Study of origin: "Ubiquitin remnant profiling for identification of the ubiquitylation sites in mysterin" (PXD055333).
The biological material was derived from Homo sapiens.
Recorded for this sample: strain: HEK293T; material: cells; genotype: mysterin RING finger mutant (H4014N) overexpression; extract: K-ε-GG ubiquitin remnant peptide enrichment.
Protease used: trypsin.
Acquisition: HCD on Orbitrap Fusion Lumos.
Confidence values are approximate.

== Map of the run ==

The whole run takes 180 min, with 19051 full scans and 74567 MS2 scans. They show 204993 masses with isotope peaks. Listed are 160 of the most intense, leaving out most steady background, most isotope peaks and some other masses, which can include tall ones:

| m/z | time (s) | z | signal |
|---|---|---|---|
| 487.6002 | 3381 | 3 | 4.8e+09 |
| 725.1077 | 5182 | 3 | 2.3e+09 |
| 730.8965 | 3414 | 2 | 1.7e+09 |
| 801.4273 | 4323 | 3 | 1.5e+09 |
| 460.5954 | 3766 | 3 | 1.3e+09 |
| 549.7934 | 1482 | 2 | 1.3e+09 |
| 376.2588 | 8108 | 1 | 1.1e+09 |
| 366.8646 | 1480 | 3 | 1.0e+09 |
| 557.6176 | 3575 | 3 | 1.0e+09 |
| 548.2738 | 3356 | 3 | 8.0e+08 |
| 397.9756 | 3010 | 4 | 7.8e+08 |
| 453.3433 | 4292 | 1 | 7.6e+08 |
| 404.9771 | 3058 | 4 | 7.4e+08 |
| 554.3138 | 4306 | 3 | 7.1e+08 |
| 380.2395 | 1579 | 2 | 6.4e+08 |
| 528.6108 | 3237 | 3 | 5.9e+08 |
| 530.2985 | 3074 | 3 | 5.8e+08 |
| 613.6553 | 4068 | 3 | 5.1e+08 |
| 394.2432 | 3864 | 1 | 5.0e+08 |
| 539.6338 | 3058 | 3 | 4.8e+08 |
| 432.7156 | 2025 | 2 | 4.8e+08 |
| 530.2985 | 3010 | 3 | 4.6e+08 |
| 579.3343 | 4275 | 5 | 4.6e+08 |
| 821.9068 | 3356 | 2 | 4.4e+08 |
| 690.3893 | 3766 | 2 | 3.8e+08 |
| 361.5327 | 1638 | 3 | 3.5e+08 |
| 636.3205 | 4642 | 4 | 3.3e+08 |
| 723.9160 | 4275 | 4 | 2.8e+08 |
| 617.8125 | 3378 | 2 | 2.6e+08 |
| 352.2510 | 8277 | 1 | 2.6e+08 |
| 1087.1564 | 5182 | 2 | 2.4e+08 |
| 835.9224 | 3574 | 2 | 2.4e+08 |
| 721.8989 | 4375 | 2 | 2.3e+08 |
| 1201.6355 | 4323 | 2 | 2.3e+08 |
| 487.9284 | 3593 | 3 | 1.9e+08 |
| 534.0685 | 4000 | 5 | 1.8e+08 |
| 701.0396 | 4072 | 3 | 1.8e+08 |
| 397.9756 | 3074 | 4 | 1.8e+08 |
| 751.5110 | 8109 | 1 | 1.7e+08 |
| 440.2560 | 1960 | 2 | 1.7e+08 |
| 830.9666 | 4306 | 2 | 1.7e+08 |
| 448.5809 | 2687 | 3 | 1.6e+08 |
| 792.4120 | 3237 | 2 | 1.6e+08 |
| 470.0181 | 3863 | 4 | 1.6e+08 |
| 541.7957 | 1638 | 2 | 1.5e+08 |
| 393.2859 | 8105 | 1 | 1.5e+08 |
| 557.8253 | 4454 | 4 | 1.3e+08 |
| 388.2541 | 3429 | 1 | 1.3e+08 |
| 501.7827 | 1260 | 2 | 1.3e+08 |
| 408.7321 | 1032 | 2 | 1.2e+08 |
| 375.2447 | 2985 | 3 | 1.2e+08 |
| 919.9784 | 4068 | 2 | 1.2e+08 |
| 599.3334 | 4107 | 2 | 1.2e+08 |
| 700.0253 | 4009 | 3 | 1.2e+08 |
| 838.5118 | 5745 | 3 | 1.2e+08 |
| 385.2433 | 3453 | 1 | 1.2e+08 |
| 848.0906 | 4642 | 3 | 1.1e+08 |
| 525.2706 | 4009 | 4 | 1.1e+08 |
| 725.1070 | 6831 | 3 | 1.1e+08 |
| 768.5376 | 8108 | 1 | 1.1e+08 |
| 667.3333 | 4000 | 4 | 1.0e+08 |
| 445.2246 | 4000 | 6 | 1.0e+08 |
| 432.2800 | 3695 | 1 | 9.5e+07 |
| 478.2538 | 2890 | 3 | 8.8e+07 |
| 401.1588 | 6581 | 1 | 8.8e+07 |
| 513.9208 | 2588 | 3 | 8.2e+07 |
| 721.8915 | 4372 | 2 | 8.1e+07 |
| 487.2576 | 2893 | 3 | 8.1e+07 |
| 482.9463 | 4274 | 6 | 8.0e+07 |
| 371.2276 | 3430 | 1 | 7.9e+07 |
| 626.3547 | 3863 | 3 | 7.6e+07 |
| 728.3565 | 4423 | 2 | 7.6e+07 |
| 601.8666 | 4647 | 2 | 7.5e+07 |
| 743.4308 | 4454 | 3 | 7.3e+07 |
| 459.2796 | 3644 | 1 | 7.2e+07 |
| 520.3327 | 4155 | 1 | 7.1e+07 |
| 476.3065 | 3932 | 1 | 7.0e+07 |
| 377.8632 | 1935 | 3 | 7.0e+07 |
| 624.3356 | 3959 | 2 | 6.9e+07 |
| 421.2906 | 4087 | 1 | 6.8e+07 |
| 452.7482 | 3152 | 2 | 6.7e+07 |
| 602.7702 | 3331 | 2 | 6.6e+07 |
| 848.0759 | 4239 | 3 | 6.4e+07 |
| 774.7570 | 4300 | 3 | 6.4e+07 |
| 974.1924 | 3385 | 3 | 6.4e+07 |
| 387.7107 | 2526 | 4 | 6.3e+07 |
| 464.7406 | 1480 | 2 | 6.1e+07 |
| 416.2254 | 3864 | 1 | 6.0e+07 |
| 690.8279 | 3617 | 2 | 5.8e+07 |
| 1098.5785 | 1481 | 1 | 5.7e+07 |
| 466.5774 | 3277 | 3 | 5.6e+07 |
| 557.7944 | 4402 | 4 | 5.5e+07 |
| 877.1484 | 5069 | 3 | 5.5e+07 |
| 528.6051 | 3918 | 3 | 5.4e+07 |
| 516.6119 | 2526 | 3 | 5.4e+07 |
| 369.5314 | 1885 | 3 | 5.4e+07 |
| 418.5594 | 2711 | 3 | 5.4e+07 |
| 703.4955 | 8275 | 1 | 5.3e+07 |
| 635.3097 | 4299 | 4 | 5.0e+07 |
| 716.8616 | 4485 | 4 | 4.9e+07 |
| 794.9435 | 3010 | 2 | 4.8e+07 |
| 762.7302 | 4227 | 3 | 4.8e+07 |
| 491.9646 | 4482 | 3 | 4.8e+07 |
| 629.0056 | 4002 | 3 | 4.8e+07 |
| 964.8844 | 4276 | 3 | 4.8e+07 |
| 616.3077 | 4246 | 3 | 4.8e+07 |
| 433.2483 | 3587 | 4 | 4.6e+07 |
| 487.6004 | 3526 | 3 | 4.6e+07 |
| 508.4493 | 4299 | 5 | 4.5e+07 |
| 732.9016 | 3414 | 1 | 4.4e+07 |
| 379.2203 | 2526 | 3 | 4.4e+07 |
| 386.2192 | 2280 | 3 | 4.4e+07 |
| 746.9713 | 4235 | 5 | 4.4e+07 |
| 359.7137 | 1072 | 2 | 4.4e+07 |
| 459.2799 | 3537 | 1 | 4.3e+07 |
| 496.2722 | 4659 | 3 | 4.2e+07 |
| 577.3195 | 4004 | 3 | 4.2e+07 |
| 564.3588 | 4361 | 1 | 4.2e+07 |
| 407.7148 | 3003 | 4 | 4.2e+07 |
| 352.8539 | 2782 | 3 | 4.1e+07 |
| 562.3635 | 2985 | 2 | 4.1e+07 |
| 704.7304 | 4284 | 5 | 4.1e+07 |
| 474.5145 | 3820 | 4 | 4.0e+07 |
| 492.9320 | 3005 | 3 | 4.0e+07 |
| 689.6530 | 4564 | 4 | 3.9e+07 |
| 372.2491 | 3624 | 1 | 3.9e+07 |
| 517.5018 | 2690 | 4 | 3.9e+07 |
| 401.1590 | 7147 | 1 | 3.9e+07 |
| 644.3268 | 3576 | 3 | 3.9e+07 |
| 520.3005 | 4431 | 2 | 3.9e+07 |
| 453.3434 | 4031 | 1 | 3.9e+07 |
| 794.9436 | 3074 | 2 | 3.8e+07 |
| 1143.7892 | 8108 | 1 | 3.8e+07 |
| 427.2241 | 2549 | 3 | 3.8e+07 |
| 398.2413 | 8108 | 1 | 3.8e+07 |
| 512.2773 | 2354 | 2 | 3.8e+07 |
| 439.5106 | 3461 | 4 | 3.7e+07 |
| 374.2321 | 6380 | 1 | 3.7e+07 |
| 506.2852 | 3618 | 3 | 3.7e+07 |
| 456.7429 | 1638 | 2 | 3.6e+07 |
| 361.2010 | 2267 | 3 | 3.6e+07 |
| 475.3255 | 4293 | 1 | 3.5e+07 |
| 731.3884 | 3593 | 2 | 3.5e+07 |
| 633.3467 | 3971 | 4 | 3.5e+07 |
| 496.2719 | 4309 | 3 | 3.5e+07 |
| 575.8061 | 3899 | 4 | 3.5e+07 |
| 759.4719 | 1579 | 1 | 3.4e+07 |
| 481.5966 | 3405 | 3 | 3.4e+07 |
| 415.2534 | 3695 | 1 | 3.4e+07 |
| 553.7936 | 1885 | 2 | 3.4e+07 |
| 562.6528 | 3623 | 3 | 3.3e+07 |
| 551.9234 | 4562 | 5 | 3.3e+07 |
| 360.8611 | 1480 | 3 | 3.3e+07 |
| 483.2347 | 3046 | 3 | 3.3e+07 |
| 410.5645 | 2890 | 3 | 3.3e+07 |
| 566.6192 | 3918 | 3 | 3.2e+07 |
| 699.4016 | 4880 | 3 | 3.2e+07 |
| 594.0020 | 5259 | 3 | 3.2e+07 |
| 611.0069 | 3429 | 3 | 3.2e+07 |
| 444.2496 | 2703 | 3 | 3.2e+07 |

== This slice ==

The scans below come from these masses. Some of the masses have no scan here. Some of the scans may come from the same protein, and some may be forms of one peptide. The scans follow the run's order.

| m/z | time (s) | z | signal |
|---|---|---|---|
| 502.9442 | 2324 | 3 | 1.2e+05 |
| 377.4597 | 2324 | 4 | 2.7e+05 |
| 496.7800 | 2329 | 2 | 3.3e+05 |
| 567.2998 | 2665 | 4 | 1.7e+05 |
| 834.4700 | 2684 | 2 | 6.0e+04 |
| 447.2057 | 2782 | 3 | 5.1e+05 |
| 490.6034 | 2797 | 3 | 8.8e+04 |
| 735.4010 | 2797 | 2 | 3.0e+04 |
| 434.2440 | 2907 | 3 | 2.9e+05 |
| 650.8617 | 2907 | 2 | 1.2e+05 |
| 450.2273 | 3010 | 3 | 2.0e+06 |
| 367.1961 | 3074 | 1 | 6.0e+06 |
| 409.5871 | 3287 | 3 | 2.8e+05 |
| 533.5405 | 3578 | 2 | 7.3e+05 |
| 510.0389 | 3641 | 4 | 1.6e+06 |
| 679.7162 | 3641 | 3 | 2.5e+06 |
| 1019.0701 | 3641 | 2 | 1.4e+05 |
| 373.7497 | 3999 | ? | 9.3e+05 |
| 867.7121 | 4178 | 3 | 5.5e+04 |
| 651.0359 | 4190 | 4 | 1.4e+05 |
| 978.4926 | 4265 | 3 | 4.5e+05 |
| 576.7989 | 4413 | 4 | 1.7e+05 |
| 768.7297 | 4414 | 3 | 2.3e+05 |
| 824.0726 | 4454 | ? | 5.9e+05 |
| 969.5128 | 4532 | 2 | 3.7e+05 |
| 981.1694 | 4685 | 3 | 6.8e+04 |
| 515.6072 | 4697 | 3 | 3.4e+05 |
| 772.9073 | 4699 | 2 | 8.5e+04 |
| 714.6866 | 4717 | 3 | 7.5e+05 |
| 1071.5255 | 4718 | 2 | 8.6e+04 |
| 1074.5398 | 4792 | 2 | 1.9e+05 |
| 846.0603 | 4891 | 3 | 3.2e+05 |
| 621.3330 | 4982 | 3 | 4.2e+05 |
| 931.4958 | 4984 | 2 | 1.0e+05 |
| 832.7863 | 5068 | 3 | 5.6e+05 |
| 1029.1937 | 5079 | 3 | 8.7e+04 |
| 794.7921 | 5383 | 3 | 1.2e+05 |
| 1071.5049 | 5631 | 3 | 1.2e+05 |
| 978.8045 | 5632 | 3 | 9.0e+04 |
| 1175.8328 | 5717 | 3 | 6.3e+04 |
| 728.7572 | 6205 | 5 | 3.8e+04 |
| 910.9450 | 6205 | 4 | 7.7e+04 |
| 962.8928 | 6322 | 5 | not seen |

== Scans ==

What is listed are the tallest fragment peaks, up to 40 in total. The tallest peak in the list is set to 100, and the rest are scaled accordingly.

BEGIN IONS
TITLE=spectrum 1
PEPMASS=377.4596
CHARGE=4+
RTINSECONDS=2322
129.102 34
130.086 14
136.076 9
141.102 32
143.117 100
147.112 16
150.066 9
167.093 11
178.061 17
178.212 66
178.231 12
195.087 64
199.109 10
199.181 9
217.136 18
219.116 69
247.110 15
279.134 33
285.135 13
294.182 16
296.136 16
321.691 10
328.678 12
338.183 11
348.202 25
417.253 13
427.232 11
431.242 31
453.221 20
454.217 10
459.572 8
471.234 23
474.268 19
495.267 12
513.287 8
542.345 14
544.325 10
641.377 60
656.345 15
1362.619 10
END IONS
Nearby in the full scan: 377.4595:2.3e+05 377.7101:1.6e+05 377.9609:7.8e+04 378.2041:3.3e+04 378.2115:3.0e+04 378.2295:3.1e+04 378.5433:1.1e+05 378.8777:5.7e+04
Leading candidate: GIGHTTGK[+114.0429]PLHFK
Match confidence: 95%
Fragment assignments: 129.102 y1-18; 130.086 y1-17; 143.117 a2; 147.112 y1; 294.182 y2; 296.136 int GHT; 348.202 int PLH; 427.232 y10^3; 431.242 y3; 544.325 y4; 641.377 y5

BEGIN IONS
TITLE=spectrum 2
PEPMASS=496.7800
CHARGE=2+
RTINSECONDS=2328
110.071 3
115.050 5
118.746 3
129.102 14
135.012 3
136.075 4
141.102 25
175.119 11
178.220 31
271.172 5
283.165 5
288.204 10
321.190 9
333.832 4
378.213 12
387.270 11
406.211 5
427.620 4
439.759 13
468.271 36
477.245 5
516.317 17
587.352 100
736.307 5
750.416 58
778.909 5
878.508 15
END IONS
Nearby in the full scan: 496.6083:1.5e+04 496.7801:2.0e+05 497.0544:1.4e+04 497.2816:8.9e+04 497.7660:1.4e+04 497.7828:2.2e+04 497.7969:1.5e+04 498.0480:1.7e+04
Leading candidate: K[+114.0429]YAEVLR
Match confidence: 99%
Fragment assignments: 136.075 immonium Y; 175.119 y1; 271.172 y2-17; 288.204 y2; 378.213 a2; 387.270 y3; 406.211 b2; 477.245 b3; 516.317 y4; 587.352 y5; 750.416 y6

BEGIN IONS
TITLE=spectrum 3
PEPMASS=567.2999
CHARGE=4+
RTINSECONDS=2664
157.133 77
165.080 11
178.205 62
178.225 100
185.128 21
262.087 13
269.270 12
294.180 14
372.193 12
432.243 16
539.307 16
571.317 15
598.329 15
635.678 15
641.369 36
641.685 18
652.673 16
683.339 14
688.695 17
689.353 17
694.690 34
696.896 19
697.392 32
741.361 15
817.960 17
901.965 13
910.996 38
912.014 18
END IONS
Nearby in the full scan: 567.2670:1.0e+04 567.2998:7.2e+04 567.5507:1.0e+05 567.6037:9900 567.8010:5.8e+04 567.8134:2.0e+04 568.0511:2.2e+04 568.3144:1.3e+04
Leading candidate: ALC[+57.0215]TGEK[+114.0429]GIGHTTGKPLHFK
Match confidence: 80%
Other candidates: ALC[+57.0215]TGEKGIGHTTGK[+114.0429]PLHFK (prob. 10%)
These differ only in where the modification sits.
Fragment assignments under the best match: 157.133 a2; 185.128 b2; 294.180 y2; 641.369 y5; 694.690 y18^3; 696.896 y13^2; 697.392 y13^2 iso1; 817.960 y14^2; 910.996 y16^2

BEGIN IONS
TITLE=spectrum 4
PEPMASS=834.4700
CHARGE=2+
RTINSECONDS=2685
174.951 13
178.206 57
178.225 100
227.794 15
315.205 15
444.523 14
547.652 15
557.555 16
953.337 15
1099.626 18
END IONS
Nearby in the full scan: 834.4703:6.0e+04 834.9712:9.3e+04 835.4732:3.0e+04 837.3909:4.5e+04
Leading candidate: ILENVEVKGEK[+114.0429]PAK
Match confidence: 35%
Other candidates: ILENVEVK[+114.0429]GEKPAK (prob. 25%)
These differ only in where the modification sits.
Fragment assignments under the best match: 315.205 y3; 1099.626 y9

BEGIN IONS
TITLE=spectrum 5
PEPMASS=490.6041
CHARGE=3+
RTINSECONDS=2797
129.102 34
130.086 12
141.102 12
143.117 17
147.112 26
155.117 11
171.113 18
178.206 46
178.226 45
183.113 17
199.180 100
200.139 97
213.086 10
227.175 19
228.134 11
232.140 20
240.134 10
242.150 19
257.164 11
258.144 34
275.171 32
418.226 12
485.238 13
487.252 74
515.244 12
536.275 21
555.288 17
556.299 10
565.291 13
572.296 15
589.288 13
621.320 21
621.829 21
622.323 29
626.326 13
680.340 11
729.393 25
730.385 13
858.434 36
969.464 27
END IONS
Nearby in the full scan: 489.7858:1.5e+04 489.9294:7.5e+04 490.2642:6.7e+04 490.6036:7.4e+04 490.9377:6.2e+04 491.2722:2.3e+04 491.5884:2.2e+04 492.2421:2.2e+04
Leading candidate: LLSGLQEK[+114.0429]PDQK
Match confidence: 98%
Fragment assignments: 129.102 y1-18; 130.086 y1-17; 143.117 int GL-28; 147.112 y1; 171.113 int GL; 199.180 a2; 213.086 int PD; 227.175 b2; 242.150 int LQ; 257.164 y2-18; 258.144 y2-17; 275.171 y2; 485.238 y7-17^2; 487.252 y4; 622.323 y10^2; 729.393 y5; 858.434 y6; 969.464 y7-17

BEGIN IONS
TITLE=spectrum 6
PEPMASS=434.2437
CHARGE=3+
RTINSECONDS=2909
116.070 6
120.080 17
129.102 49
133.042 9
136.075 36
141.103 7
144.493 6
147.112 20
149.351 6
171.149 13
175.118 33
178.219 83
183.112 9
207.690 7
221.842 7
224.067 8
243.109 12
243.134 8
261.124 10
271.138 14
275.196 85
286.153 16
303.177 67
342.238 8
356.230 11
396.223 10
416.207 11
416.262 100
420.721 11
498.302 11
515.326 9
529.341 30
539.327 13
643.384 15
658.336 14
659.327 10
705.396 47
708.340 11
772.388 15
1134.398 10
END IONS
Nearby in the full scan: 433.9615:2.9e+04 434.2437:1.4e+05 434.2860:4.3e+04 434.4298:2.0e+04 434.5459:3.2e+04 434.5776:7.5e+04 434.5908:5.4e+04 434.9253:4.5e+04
Leading candidate: LK[+114.0429]AAC[+57.0215]NLLQR
Match confidence: 99%
Fragment assignments: 133.042 immonium C(cam); 175.118 y1; 286.153 y2-17; 303.177 y2; 356.230 b2; 416.262 y3; 498.302 b4; 529.341 y4; 643.384 y5; 658.336 b5; 772.388 b6

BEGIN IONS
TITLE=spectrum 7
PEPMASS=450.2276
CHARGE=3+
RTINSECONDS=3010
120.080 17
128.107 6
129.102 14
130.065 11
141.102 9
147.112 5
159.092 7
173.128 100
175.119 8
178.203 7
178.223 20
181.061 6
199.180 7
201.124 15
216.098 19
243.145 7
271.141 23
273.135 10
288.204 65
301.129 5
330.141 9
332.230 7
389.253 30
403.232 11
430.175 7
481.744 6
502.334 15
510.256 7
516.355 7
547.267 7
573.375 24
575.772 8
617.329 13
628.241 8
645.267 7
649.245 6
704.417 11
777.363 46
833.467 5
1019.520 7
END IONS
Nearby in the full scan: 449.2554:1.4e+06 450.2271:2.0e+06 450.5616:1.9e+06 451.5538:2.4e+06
Leading candidate: SQNWEMAIK[+114.0429]K
Match confidence: 99%
Fragment assignments: 129.102 y1-18; 147.112 y1; 159.092 immonium W; 216.098 b2; 330.141 b3; 389.253 y2; 430.175 int NWE; 502.334 y3; 573.375 y4; 628.241 b5-17; 645.267 b5; 704.417 y5; 833.467 y6; 1019.520 y7

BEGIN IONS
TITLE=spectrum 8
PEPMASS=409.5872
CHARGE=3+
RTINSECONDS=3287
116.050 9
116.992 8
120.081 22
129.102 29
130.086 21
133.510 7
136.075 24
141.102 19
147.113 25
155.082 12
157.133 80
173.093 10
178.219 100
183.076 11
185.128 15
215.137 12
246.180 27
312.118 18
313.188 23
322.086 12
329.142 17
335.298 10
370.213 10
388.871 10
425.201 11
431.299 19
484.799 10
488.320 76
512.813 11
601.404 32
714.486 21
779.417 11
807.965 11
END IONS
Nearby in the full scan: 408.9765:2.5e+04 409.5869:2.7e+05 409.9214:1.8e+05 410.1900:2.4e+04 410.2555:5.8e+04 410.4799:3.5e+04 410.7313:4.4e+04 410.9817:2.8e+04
Leading candidate: AIQAELLK[+114.0429]VK
Match confidence: 99%
Fragment assignments: 129.102 y1-18; 130.086 y1-17; 147.113 y1; 157.133 a2; 185.128 b2; 246.180 y2; 313.188 b3; 329.142 int QAE; 488.320 y3; 512.813 y8-18^2; 601.404 y4; 714.486 y5

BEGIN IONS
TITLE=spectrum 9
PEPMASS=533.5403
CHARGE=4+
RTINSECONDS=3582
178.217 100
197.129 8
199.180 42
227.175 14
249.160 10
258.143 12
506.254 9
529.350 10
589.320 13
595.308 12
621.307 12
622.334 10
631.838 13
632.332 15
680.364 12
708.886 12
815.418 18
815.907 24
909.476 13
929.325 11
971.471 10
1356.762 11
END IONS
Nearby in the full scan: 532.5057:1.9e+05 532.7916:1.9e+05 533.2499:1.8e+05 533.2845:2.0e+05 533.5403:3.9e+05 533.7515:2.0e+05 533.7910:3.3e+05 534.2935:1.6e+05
Leading candidate: LLSGLQEKPDQK[+114.0429]DGIFTK
Match confidence: 40%
Other candidates: LLSGLQEK[+114.0429]PDQKDGIFTK (prob. 20%)
These differ only in where the modification sits.
Fragment assignments under the best match: 199.180 a2; 227.175 b2; 258.143 int LSG; 680.364 y6; 815.418 y13-18^2; 815.907 y13-17^2; 909.476 y15^2

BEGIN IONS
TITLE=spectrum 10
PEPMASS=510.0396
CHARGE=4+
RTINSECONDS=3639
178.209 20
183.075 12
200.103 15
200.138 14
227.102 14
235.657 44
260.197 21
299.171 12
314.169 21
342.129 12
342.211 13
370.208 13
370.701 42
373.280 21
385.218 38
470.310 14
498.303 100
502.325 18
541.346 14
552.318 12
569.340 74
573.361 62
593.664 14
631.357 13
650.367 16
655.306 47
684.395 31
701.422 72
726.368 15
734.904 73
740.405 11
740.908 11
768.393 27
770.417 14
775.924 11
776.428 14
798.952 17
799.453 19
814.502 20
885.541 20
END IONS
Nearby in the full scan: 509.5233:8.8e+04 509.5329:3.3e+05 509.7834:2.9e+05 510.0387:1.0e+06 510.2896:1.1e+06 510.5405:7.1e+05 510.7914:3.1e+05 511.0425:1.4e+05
Leading candidate: KAQGIAPEDK[+114.0429]AIQAELLK
Match confidence: 99%
Fragment assignments: 200.103 int AQ; 200.138 b2; 227.102 int PE; 260.197 y2; 299.171 int QGI; 314.169 int AEL; 342.129 int PED; 342.211 y6-18^2; 370.208 int AQGI; 373.280 y3; 385.218 b4; 470.310 a5; 498.303 b5; 502.325 y4; 541.346 a6; 552.318 b6-17; 569.340 b6; 573.361 y5; 655.306 int PEDK[+114.0429]A; 684.395 y6-17; 701.422 y6; 734.904 y12^2; 768.393 int PEDK[+114.0429]AI; 770.417 y13^2; 814.502 y7; 885.541 y8

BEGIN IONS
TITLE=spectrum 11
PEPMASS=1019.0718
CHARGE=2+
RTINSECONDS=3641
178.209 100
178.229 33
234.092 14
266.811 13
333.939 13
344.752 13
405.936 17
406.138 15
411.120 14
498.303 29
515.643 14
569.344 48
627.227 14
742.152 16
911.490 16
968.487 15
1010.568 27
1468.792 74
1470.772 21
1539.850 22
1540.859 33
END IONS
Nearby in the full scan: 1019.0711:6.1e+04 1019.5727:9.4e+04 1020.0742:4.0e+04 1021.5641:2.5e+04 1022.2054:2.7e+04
Leading candidate: KAQGIAPEDK[+114.0429]AIQAELLK
Match confidence: 45%
Other candidates: KAQGIAPEDKAIQAELLK[+114.0429] (prob. 15%)
These differ only in where the modification sits.
Fragment assignments under the best match: 498.303 b5; 569.344 b6; 1010.568 prec-17^2; 1468.792 y12; 1539.850 y13; 1540.859 y13 iso1

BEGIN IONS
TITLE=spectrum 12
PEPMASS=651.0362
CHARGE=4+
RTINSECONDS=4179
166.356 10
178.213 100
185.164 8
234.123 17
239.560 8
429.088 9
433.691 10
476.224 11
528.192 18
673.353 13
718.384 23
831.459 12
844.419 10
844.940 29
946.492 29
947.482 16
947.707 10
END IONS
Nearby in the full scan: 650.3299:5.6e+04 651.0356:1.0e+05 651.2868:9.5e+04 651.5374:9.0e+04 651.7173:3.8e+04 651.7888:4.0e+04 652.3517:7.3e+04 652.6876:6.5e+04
Leading candidate: DGSGDSHPDFPEDADIDLK[+114.0429]DVDK
Match confidence: 55%
Fragment assignments: 718.384 y5; 831.459 y6; 946.492 y7

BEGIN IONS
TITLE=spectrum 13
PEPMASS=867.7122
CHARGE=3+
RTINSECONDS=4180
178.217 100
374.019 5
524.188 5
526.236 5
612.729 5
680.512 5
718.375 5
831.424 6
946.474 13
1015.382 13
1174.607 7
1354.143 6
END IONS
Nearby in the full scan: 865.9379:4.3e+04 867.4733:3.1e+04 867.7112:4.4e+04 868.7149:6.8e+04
Leading candidate: DGSGDSHPDFPEDADIDLK[+114.0429]DVDK
Match confidence: 55%
Fragment assignments: 718.375 y5; 946.474 y7; 1015.382 b10; 1174.607 y9

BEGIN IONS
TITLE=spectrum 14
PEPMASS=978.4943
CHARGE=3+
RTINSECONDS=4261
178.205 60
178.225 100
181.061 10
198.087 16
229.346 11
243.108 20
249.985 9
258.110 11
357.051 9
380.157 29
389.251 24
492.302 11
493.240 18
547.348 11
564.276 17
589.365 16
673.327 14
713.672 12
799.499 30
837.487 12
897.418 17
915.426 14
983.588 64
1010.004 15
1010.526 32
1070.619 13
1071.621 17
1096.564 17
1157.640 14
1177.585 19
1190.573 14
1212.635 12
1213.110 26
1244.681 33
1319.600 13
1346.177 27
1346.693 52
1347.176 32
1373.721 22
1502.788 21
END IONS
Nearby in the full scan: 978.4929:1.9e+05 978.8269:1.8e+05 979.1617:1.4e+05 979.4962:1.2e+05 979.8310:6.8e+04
Leading candidate: QNPGLAYGNPYSGIQESSSPSPLSIK[+114.0429]K
Match confidence: 85%
Fragment assignments: 243.108 b2; 258.110 int QE; 380.157 b4-17; 389.251 y2; 492.302 y8^2; 493.240 b5-17; 564.276 b6-17; 589.365 y4; 799.499 y6; 897.418 b9-18; 915.426 b9; 983.588 y8; 1010.004 y18^2; 1070.619 y9; 1071.621 y9 iso1; 1157.640 y10; 1244.681 y11; 1319.600 b13; 1346.177 y25^2; 1373.721 y12

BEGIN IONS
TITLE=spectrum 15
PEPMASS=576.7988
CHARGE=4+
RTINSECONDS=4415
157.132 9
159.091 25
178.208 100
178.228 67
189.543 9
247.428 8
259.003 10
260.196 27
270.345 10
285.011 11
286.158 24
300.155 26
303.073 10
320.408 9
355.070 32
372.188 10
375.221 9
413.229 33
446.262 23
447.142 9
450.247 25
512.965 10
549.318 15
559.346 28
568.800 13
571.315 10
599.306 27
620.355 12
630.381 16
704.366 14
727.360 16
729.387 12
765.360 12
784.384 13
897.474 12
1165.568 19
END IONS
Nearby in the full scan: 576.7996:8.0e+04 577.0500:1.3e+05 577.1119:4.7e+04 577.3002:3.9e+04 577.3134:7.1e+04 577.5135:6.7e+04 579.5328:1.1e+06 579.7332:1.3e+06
Leading candidate: RAQGWQGLK[+114.0429]EYDQALADLK
Match confidence: 99%
Fragment assignments: 159.091 immonium W; 260.196 y2; 300.155 b5^2; 372.188 int K[+114.0429]E; 375.221 y3; 413.229 b4; 446.262 y4; 559.346 y5; 599.306 b5; 630.381 y6; 704.366 y11^2; 727.360 b6; 765.360 b12-17^2; 784.384 b7; 897.474 b8; 1165.568 y10

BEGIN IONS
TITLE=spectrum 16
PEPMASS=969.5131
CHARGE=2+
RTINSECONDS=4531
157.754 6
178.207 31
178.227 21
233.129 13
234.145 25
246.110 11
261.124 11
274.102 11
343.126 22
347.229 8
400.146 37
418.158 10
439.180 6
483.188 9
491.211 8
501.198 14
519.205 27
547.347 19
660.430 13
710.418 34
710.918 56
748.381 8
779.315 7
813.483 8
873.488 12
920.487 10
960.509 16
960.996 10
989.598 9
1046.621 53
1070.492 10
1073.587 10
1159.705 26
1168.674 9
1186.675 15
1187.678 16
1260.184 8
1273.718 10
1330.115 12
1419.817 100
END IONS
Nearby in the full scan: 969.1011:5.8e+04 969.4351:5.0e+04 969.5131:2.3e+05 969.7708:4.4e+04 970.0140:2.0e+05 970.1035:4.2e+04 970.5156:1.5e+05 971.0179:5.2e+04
Leading candidate: [+42.0106]-SGSSGTPYLGSK[+114.0429]ISLISK
Match confidence: 99%
Fragment assignments: 233.129 int PY-28; 234.145 y2; 246.110 a3; 261.124 int PY; 274.102 b3; 343.126 b4-18; 347.229 y3; 400.146 b5-18; 418.158 b5; 491.211 a6; 501.198 b6-18; 519.205 b6; 547.347 y5; 660.430 y6; 710.418 y12^2; 710.918 y12^2 iso1; 779.315 b8; 960.509 prec-18^2; 960.996 prec-17^2; 989.598 y8; 1046.621 y9; 1159.705 y10; 1419.817 y12

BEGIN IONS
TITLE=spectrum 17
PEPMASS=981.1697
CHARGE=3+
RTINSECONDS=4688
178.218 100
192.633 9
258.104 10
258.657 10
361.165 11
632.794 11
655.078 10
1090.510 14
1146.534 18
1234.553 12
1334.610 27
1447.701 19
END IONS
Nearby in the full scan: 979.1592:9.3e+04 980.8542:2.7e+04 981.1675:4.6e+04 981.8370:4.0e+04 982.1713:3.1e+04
Leading candidate: FLEHLSGAGK[+114.0429]AIGVLTSGGDAQGMNAAVR
Match confidence: 60%
Fragment assignments: 1146.534 y12; 1334.610 y14; 1447.701 y15

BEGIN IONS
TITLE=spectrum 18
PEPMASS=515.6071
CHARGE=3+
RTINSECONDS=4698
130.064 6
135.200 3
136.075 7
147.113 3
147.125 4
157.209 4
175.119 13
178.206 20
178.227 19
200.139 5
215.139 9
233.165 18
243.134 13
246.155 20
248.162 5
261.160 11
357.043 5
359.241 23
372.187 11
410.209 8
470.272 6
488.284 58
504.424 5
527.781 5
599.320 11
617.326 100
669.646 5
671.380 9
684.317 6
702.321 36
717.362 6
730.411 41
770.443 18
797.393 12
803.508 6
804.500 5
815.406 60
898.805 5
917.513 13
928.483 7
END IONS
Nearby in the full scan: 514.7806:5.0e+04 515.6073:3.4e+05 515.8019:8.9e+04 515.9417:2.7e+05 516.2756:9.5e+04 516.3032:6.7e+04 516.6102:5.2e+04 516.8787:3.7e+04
Leading candidate: K[+114.0429]EWSGLLEELAR
Match confidence: 99%
Fragment assignments: 175.119 y1; 215.139 int LE-28; 243.134 int LE; 246.155 y2; 359.241 y3; 372.187 b2; 470.272 y4-18; 488.284 y4; 599.320 y5-18; 617.326 y5; 684.317 b5-18; 702.321 b5; 730.411 y6; 797.393 b6-18; 815.406 b6; 928.483 b7

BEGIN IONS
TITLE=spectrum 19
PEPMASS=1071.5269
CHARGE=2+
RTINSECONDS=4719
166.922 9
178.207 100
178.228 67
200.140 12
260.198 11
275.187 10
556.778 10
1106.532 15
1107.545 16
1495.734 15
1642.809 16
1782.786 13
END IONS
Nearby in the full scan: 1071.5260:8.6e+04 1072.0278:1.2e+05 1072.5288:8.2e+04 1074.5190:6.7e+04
Leading candidate: NIGNTFFK[+114.0429]SQNWEMAIK
Match confidence: 90%
Fragment assignments: 200.140 a2; 260.198 y2; 1106.532 y9; 1107.545 y9 iso1; 1495.734 y11; 1642.809 y12

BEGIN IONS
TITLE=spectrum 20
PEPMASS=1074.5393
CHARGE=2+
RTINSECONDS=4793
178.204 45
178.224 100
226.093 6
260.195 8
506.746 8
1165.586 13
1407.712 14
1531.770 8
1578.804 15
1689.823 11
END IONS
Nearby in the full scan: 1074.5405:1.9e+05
Leading candidate: AQGWQGLK[+114.0429]EYDQALADLK
Match confidence: 60%
Fragment assignments: 260.195 y2; 1165.586 y10; 1407.712 y11

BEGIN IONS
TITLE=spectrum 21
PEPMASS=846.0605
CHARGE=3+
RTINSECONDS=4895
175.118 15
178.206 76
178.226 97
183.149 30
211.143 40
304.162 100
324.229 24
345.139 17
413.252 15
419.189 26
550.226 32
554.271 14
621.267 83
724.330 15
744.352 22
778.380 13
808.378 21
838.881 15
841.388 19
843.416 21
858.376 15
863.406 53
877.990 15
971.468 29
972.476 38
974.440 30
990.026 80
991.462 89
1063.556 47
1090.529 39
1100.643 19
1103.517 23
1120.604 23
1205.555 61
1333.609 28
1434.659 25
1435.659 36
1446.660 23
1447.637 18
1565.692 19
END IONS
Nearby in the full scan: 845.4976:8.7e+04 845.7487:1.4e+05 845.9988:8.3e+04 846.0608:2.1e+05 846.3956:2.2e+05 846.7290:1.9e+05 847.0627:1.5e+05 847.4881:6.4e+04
Leading candidate: LPLMEC[+57.0215]VQMTQDVQK[+114.0429]AMDER
Match confidence: 99%
Fragment assignments: 175.118 y1; 183.149 a2; 211.143 b2; 304.162 y2; 324.229 b3; 345.139 int TQD; 419.189 y3; 550.226 y4; 621.267 y5; 744.352 b6; 838.881 y13-17^2; 843.416 b7; 863.406 y6; 971.468 b8; 974.440 y7-17; 991.462 y7; 1090.529 y8; 1205.555 y9; 1333.609 y10; 1434.659 y11; 1435.659 y11 iso1; 1446.660 b12; 1565.692 y12

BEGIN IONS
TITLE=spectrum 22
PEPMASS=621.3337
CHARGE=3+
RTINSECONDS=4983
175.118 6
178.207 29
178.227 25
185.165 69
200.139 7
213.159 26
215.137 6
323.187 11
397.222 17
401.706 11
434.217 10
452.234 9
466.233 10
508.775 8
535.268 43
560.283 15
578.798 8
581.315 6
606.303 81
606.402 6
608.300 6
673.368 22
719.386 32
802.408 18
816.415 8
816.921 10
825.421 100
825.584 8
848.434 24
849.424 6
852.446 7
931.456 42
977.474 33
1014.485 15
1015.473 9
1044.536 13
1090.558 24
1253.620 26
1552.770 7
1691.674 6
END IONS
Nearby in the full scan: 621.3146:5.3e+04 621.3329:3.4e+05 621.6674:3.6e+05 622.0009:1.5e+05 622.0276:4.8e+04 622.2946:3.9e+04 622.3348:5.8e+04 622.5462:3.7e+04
Leading candidate: VLPGK[+114.0429]YLEEIATQMR
Match confidence: 99%
Fragment assignments: 175.118 y1; 185.165 a2; 213.159 b2; 397.222 int PGK[+114.0429]; 434.217 y3; 535.268 y4; 560.283 int PGK[+114.0429]Y; 606.303 y5; 673.368 int PGK[+114.0429]YL; 719.386 y6; 802.408 int PGK[+114.0429]YLE; 816.415 y13-18^2; 816.921 y13-18^2 iso1; 825.421 y13^2; 848.434 y7; 977.474 y8; 1090.558 y9; 1253.620 y10; 1552.770 y12

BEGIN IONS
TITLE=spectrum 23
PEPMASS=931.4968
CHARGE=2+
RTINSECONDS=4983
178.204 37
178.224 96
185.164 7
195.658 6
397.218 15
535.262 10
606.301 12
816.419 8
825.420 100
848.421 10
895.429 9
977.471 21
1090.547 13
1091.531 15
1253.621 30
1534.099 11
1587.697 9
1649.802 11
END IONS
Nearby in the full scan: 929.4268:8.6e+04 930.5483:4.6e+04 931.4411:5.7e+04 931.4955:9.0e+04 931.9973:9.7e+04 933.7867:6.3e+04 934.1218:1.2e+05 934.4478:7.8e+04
The same neutral mass as scan 22, at another charge and at about the same time. The peaks in common include scan 22's y4, y5, y7, y8, y9, y10 and y13^2.
Leading candidate: VLPGK[+114.0429]YLEEIATQMR
Match confidence: 99%
Fragment assignments: 185.164 a2; 397.218 int PGK[+114.0429]; 535.262 y4; 606.301 y5; 816.419 y13-18^2; 825.420 y13^2; 848.421 y7; 977.471 y8; 1090.547 y9; 1253.621 y10; 1649.802 y13

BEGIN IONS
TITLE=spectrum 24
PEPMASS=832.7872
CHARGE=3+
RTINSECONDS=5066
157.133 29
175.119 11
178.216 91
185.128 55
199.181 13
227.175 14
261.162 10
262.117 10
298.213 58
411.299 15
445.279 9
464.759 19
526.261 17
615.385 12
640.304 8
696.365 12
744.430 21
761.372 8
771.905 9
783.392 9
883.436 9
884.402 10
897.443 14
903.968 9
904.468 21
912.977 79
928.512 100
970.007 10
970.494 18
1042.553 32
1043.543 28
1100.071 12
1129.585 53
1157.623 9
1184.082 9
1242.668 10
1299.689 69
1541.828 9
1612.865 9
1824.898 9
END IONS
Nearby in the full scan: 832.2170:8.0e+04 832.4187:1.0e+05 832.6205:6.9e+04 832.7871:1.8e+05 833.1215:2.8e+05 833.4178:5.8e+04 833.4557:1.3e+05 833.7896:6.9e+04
Leading candidate: AIILFNPDAK[+114.0429]GLSNPSEVEVLR
Match confidence: 99%
Fragment assignments: 157.133 a2; 175.119 y1; 185.128 b2; 199.181 int II-28; 227.175 int II; 261.162 int LF; 262.117 int FN; 298.213 b3; 411.299 b4; 464.759 y8^2; 526.261 int PDAK[+114.0429]; 615.385 y5; 696.365 int PDAK[+114.0429]GL; 744.430 y6; 903.968 y16-18^2; 904.468 y16-17^2; 912.977 y16^2; 928.512 y8; 1042.553 y9; 1100.071 y19^2; 1129.585 y10; 1242.668 y11; 1299.689 y12; 1541.828 y13; 1612.865 y14

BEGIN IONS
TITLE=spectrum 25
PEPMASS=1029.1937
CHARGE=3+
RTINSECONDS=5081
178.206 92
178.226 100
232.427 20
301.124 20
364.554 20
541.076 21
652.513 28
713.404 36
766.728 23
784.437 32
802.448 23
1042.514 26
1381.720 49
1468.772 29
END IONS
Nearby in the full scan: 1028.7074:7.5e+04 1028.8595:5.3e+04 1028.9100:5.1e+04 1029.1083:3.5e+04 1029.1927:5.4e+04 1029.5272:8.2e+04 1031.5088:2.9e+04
Leading candidate: LSAQGQAISVVGSLSSMSPLEEEAPQAK[+114.0429]R picked at isotope +1
Match confidence: 60%
Fragment assignments: 713.404 y5; 784.437 y6; 1042.514 y8; 1381.720 y11; 1468.772 b16-17

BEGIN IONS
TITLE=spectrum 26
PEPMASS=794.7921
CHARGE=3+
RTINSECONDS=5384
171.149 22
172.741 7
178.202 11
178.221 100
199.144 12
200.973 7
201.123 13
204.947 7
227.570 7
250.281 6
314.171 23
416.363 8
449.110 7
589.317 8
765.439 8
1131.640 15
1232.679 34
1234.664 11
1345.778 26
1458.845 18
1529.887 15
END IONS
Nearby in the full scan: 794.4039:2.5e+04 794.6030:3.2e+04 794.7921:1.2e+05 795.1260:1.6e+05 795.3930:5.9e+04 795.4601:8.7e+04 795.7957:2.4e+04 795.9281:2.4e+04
Leading candidate: VVDLLNQAALITNDSK[+114.0429]ITVLK
Match confidence: 90%
Fragment assignments: 171.149 a2; 199.144 b2; 201.123 int TV; 314.171 b3; 765.439 y13^2; 1131.640 y9; 1232.679 y10; 1345.778 y11; 1458.845 y12; 1529.887 y13

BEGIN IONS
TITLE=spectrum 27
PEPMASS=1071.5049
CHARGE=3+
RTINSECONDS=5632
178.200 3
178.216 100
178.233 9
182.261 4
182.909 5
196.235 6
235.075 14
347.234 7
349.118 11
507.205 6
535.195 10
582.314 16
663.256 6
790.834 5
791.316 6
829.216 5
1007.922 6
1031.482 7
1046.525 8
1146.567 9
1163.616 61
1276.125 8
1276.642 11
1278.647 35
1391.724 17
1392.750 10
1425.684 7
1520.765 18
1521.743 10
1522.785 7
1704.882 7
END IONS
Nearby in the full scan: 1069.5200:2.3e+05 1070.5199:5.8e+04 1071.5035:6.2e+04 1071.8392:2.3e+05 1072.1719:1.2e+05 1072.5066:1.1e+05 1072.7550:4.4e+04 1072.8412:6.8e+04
Leading candidate: M[+15.9949]SNWQGAIDSC[+57.0215]LEALELDPSNTK[+114.0429]ALYR
Match confidence: 90%
Fragment assignments: 235.075 b2; 349.118 b3; 507.205 a4; 535.195 b4; 582.314 y9^2; 663.256 b5; 791.316 b7; 1163.616 y9; 1278.647 y10; 1391.724 y11; 1520.765 y12; 1704.882 y14

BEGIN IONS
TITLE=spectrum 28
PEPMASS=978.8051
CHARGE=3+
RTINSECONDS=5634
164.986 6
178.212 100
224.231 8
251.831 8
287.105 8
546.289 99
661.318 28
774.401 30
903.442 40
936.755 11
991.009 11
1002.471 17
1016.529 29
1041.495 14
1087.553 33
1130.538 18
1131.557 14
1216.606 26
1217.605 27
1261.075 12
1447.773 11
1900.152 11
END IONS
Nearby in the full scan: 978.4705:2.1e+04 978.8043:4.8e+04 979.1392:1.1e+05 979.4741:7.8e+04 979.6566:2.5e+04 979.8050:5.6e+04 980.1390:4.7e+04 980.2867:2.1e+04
Leading candidate: LK[+114.0429]MSNWQGAIDSC[+57.0215]LEALELDPSNTK
Match confidence: 90%
Fragment assignments: 546.289 y5; 661.318 y6; 774.401 y7; 903.442 y8; 1002.471 b7; 1016.529 y9; 1041.495 b8-18; 1087.553 y10; 1130.538 b9; 1216.606 y11; 1217.605 y11 iso1

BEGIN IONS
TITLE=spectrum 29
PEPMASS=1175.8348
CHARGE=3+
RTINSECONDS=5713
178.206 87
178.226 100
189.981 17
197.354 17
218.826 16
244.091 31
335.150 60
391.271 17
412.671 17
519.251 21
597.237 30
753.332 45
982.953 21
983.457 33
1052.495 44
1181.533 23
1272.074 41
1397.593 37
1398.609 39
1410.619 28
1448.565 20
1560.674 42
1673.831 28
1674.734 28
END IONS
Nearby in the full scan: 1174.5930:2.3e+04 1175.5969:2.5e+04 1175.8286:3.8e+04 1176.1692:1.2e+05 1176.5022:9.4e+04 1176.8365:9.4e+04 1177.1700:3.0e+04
Leading candidate: NESC[+57.0215]SENYTTDFIYQLYSEEGK[+114.0429]GVFDC[+57.0215]R
Match confidence: 90%
Fragment assignments: 244.091 b2; 335.150 y2; 597.237 y4; 753.332 y6; 982.953 y15^2; 983.457 y15^2 iso1; 1052.495 y8; 1181.533 y9; 1397.593 y11; 1560.674 y12

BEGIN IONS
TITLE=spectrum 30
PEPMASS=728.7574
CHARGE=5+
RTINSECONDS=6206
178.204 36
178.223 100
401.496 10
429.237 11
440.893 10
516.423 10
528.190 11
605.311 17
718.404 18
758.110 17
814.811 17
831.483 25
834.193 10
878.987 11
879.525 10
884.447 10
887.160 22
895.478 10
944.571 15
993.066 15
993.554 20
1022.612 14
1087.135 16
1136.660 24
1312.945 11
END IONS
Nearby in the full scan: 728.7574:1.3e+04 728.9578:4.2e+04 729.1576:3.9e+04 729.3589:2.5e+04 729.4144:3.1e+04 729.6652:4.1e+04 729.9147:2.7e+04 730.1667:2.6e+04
Leading candidate: DGSGDSHPDFPEDADIDLKDVDK[+114.0429]ILLITEDLK
Match confidence: 40%
Other candidates: DGSGDSHPDFPEDADIDLK[+114.0429]DVDKILLITEDLK (prob. 20%)
These differ only in where the modification sits.
Fragment assignments under the best match: 605.311 y5; 718.404 y6; 831.483 y7; 944.571 y8; 993.066 y16^2

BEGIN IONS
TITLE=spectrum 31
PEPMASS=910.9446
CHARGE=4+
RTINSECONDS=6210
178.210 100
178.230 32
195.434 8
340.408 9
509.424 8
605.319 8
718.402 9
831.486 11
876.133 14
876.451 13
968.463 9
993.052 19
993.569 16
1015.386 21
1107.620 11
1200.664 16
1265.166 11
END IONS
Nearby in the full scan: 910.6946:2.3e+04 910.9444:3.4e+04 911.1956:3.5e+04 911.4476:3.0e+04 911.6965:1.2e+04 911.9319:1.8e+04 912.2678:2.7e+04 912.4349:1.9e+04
Leading candidate: DGSGDSHPDFPEDADIDLKDVDK[+114.0429]ILLITEDLK picked at isotope +1
Match confidence: 30%
Other candidates: DGSGDSHPDFPEDADIDLK[+114.0429]DVDKILLITEDLK picked at isotope +1 (prob. 30%)
These differ only in where the modification sits.
Fragment assignments under the best match: 605.319 y5; 718.402 y6; 831.486 y7; 993.052 y16^2; 1015.386 b10

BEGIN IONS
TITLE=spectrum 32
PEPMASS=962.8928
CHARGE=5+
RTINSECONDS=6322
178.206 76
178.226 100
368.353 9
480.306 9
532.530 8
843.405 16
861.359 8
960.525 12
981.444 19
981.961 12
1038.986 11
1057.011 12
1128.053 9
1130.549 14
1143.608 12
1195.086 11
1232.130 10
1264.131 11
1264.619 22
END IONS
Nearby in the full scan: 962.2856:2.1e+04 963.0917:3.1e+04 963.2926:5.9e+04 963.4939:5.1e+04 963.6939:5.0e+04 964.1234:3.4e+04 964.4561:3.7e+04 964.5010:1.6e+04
Leading candidate: no reliable match

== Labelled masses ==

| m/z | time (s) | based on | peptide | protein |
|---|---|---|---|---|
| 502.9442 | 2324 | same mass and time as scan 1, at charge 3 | GIGHTTGK[+114.0429]PLHFK | PPID |
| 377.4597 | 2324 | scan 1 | GIGHTTGK[+114.0429]PLHFK | PPID |
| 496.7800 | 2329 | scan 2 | K[+114.0429]YAEVLR | PPID |
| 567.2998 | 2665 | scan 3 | ALC[+57.0215]TGEK[+114.0429]GIGHTTGKPLHFK (site uncertain) | PPID |
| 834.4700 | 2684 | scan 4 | ILENVEVKGEK[+114.0429]PAK (only a guess) | PPID, if the peptide is right |
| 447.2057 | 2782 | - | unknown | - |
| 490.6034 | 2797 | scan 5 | LLSGLQEK[+114.0429]PDQK | SYMPK |
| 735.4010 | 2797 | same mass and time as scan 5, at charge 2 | LLSGLQEK[+114.0429]PDQK | SYMPK |
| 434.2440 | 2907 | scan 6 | LK[+114.0429]AAC[+57.0215]NLLQR | PFKP |
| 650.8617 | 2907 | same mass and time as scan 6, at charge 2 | LK[+114.0429]AAC[+57.0215]NLLQR | PFKP |
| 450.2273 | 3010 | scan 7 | SQNWEMAIK[+114.0429]K | PPID |
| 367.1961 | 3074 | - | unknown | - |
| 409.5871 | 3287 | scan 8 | AIQAELLK[+114.0429]VK | PPID |
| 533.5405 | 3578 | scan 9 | LLSGLQEKPDQK[+114.0429]DGIFTK (only a guess) | SYMPK, if the peptide is right |
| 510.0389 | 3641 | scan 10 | KAQGIAPEDK[+114.0429]AIQAELLK | PPID |
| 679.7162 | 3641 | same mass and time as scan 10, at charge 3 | KAQGIAPEDK[+114.0429]AIQAELLK | PPID |
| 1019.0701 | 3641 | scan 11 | KAQGIAPEDK[+114.0429]AIQAELLK (only a guess) | PPID, if the peptide is right |
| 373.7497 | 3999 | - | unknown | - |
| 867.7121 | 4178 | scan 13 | DGSGDSHPDFPEDADIDLK[+114.0429]DVDK (uncertain) | PPID, if the peptide is right |
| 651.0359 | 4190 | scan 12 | DGSGDSHPDFPEDADIDLK[+114.0429]DVDK (uncertain) | PPID, if the peptide is right |
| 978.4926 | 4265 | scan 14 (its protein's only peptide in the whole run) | QNPGLAYGNPYSGIQESSSPSPLSIK[+114.0429]K | CALCOCO2 (rests on one peptide) |
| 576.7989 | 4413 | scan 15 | RAQGWQGLK[+114.0429]EYDQALADLK | PPID |
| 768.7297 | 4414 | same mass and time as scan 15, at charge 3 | RAQGWQGLK[+114.0429]EYDQALADLK | PPID |
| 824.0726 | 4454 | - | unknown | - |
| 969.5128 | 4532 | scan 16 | [+42.0106]-SGSSGTPYLGSK[+114.0429]ISLISK | LSM14B |
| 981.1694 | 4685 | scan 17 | FLEHLSGAGK[+114.0429]AIGVLTSGGDAQGMNAAVR (uncertain) | PFKP, if the peptide is right |
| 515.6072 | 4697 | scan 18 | K[+114.0429]EWSGLLEELAR | PFKP |
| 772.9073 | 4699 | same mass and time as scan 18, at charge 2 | K[+114.0429]EWSGLLEELAR | PFKP |
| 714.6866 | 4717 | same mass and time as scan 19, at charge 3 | NIGNTFFK[+114.0429]SQNWEMAIK | PPID |
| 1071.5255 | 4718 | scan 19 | NIGNTFFK[+114.0429]SQNWEMAIK | PPID |
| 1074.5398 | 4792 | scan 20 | AQGWQGLK[+114.0429]EYDQALADLK (uncertain) | PPID, if the peptide is right |
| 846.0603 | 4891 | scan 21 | LPLMEC[+57.0215]VQMTQDVQK[+114.0429]AMDER | PFKP |
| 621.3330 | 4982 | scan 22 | VLPGK[+114.0429]YLEEIATQMR | PFKP |
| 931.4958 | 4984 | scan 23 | VLPGK[+114.0429]YLEEIATQMR | PFKP |
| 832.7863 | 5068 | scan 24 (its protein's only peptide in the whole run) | AIILFNPDAK[+114.0429]GLSNPSEVEVLR | RXRB (rests on one peptide) |
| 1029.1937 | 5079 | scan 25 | LSAQGQAISVVGSLSSMSPLEEEAPQAK[+114.0429]R picked at isotope +1 (uncertain) | SYMPK, if the peptide is right |
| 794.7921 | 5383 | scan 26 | VVDLLNQAALITNDSK[+114.0429]ITVLK | SYMPK |
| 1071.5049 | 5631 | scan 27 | M[+15.9949]SNWQGAIDSC[+57.0215]LEALELDPSNTK[+114.0429]ALYR | PPID |
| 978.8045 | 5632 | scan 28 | LK[+114.0429]MSNWQGAIDSC[+57.0215]LEALELDPSNTK | PPID |
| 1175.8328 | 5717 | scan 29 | NESC[+57.0215]SENYTTDFIYQLYSEEGK[+114.0429]GVFDC[+57.0215]R | PFKP |
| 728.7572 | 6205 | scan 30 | DGSGDSHPDFPEDADIDLKDVDK[+114.0429]ILLITEDLK (only a guess) | PPID, if the peptide is right |
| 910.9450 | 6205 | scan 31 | DGSGDSHPDFPEDADIDLKDVDK[+114.0429]ILLITEDLK picked at isotope +1 (only a guess) | PPID, if the peptide is right |
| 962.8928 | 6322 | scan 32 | unknown | - |

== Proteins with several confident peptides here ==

- Scans 1, 2, 3, 7, 8, 10, 15, 19, 27 and 28: 10 peptides of Peptidyl-prolyl cis-trans isomerase D (PPID, Q08752). These scans cover residues 50-69, 228-251 and 284-351 of its 370 residues. Scans 4, 11, 12, 13, 20, 30 and 31 may belong here too.
- Scans 5 and 26: 2 peptides of Symplekin (SYMPK, Q92797). These scans cover residues 36-56 and 649-660 of its 1274 residues. Scans 9 and 25 may belong here too.
- Scans 6, 18, 21, 22, 23 and 29: 5 peptides of ATP-dependent 6-phosphofructokinase, platelet type (PFKP, Q01813). These scans cover residues 108-117, 139-150, 355-374, 482-496 and 638-665 of its 784 residues. Scan 17 may belong here too.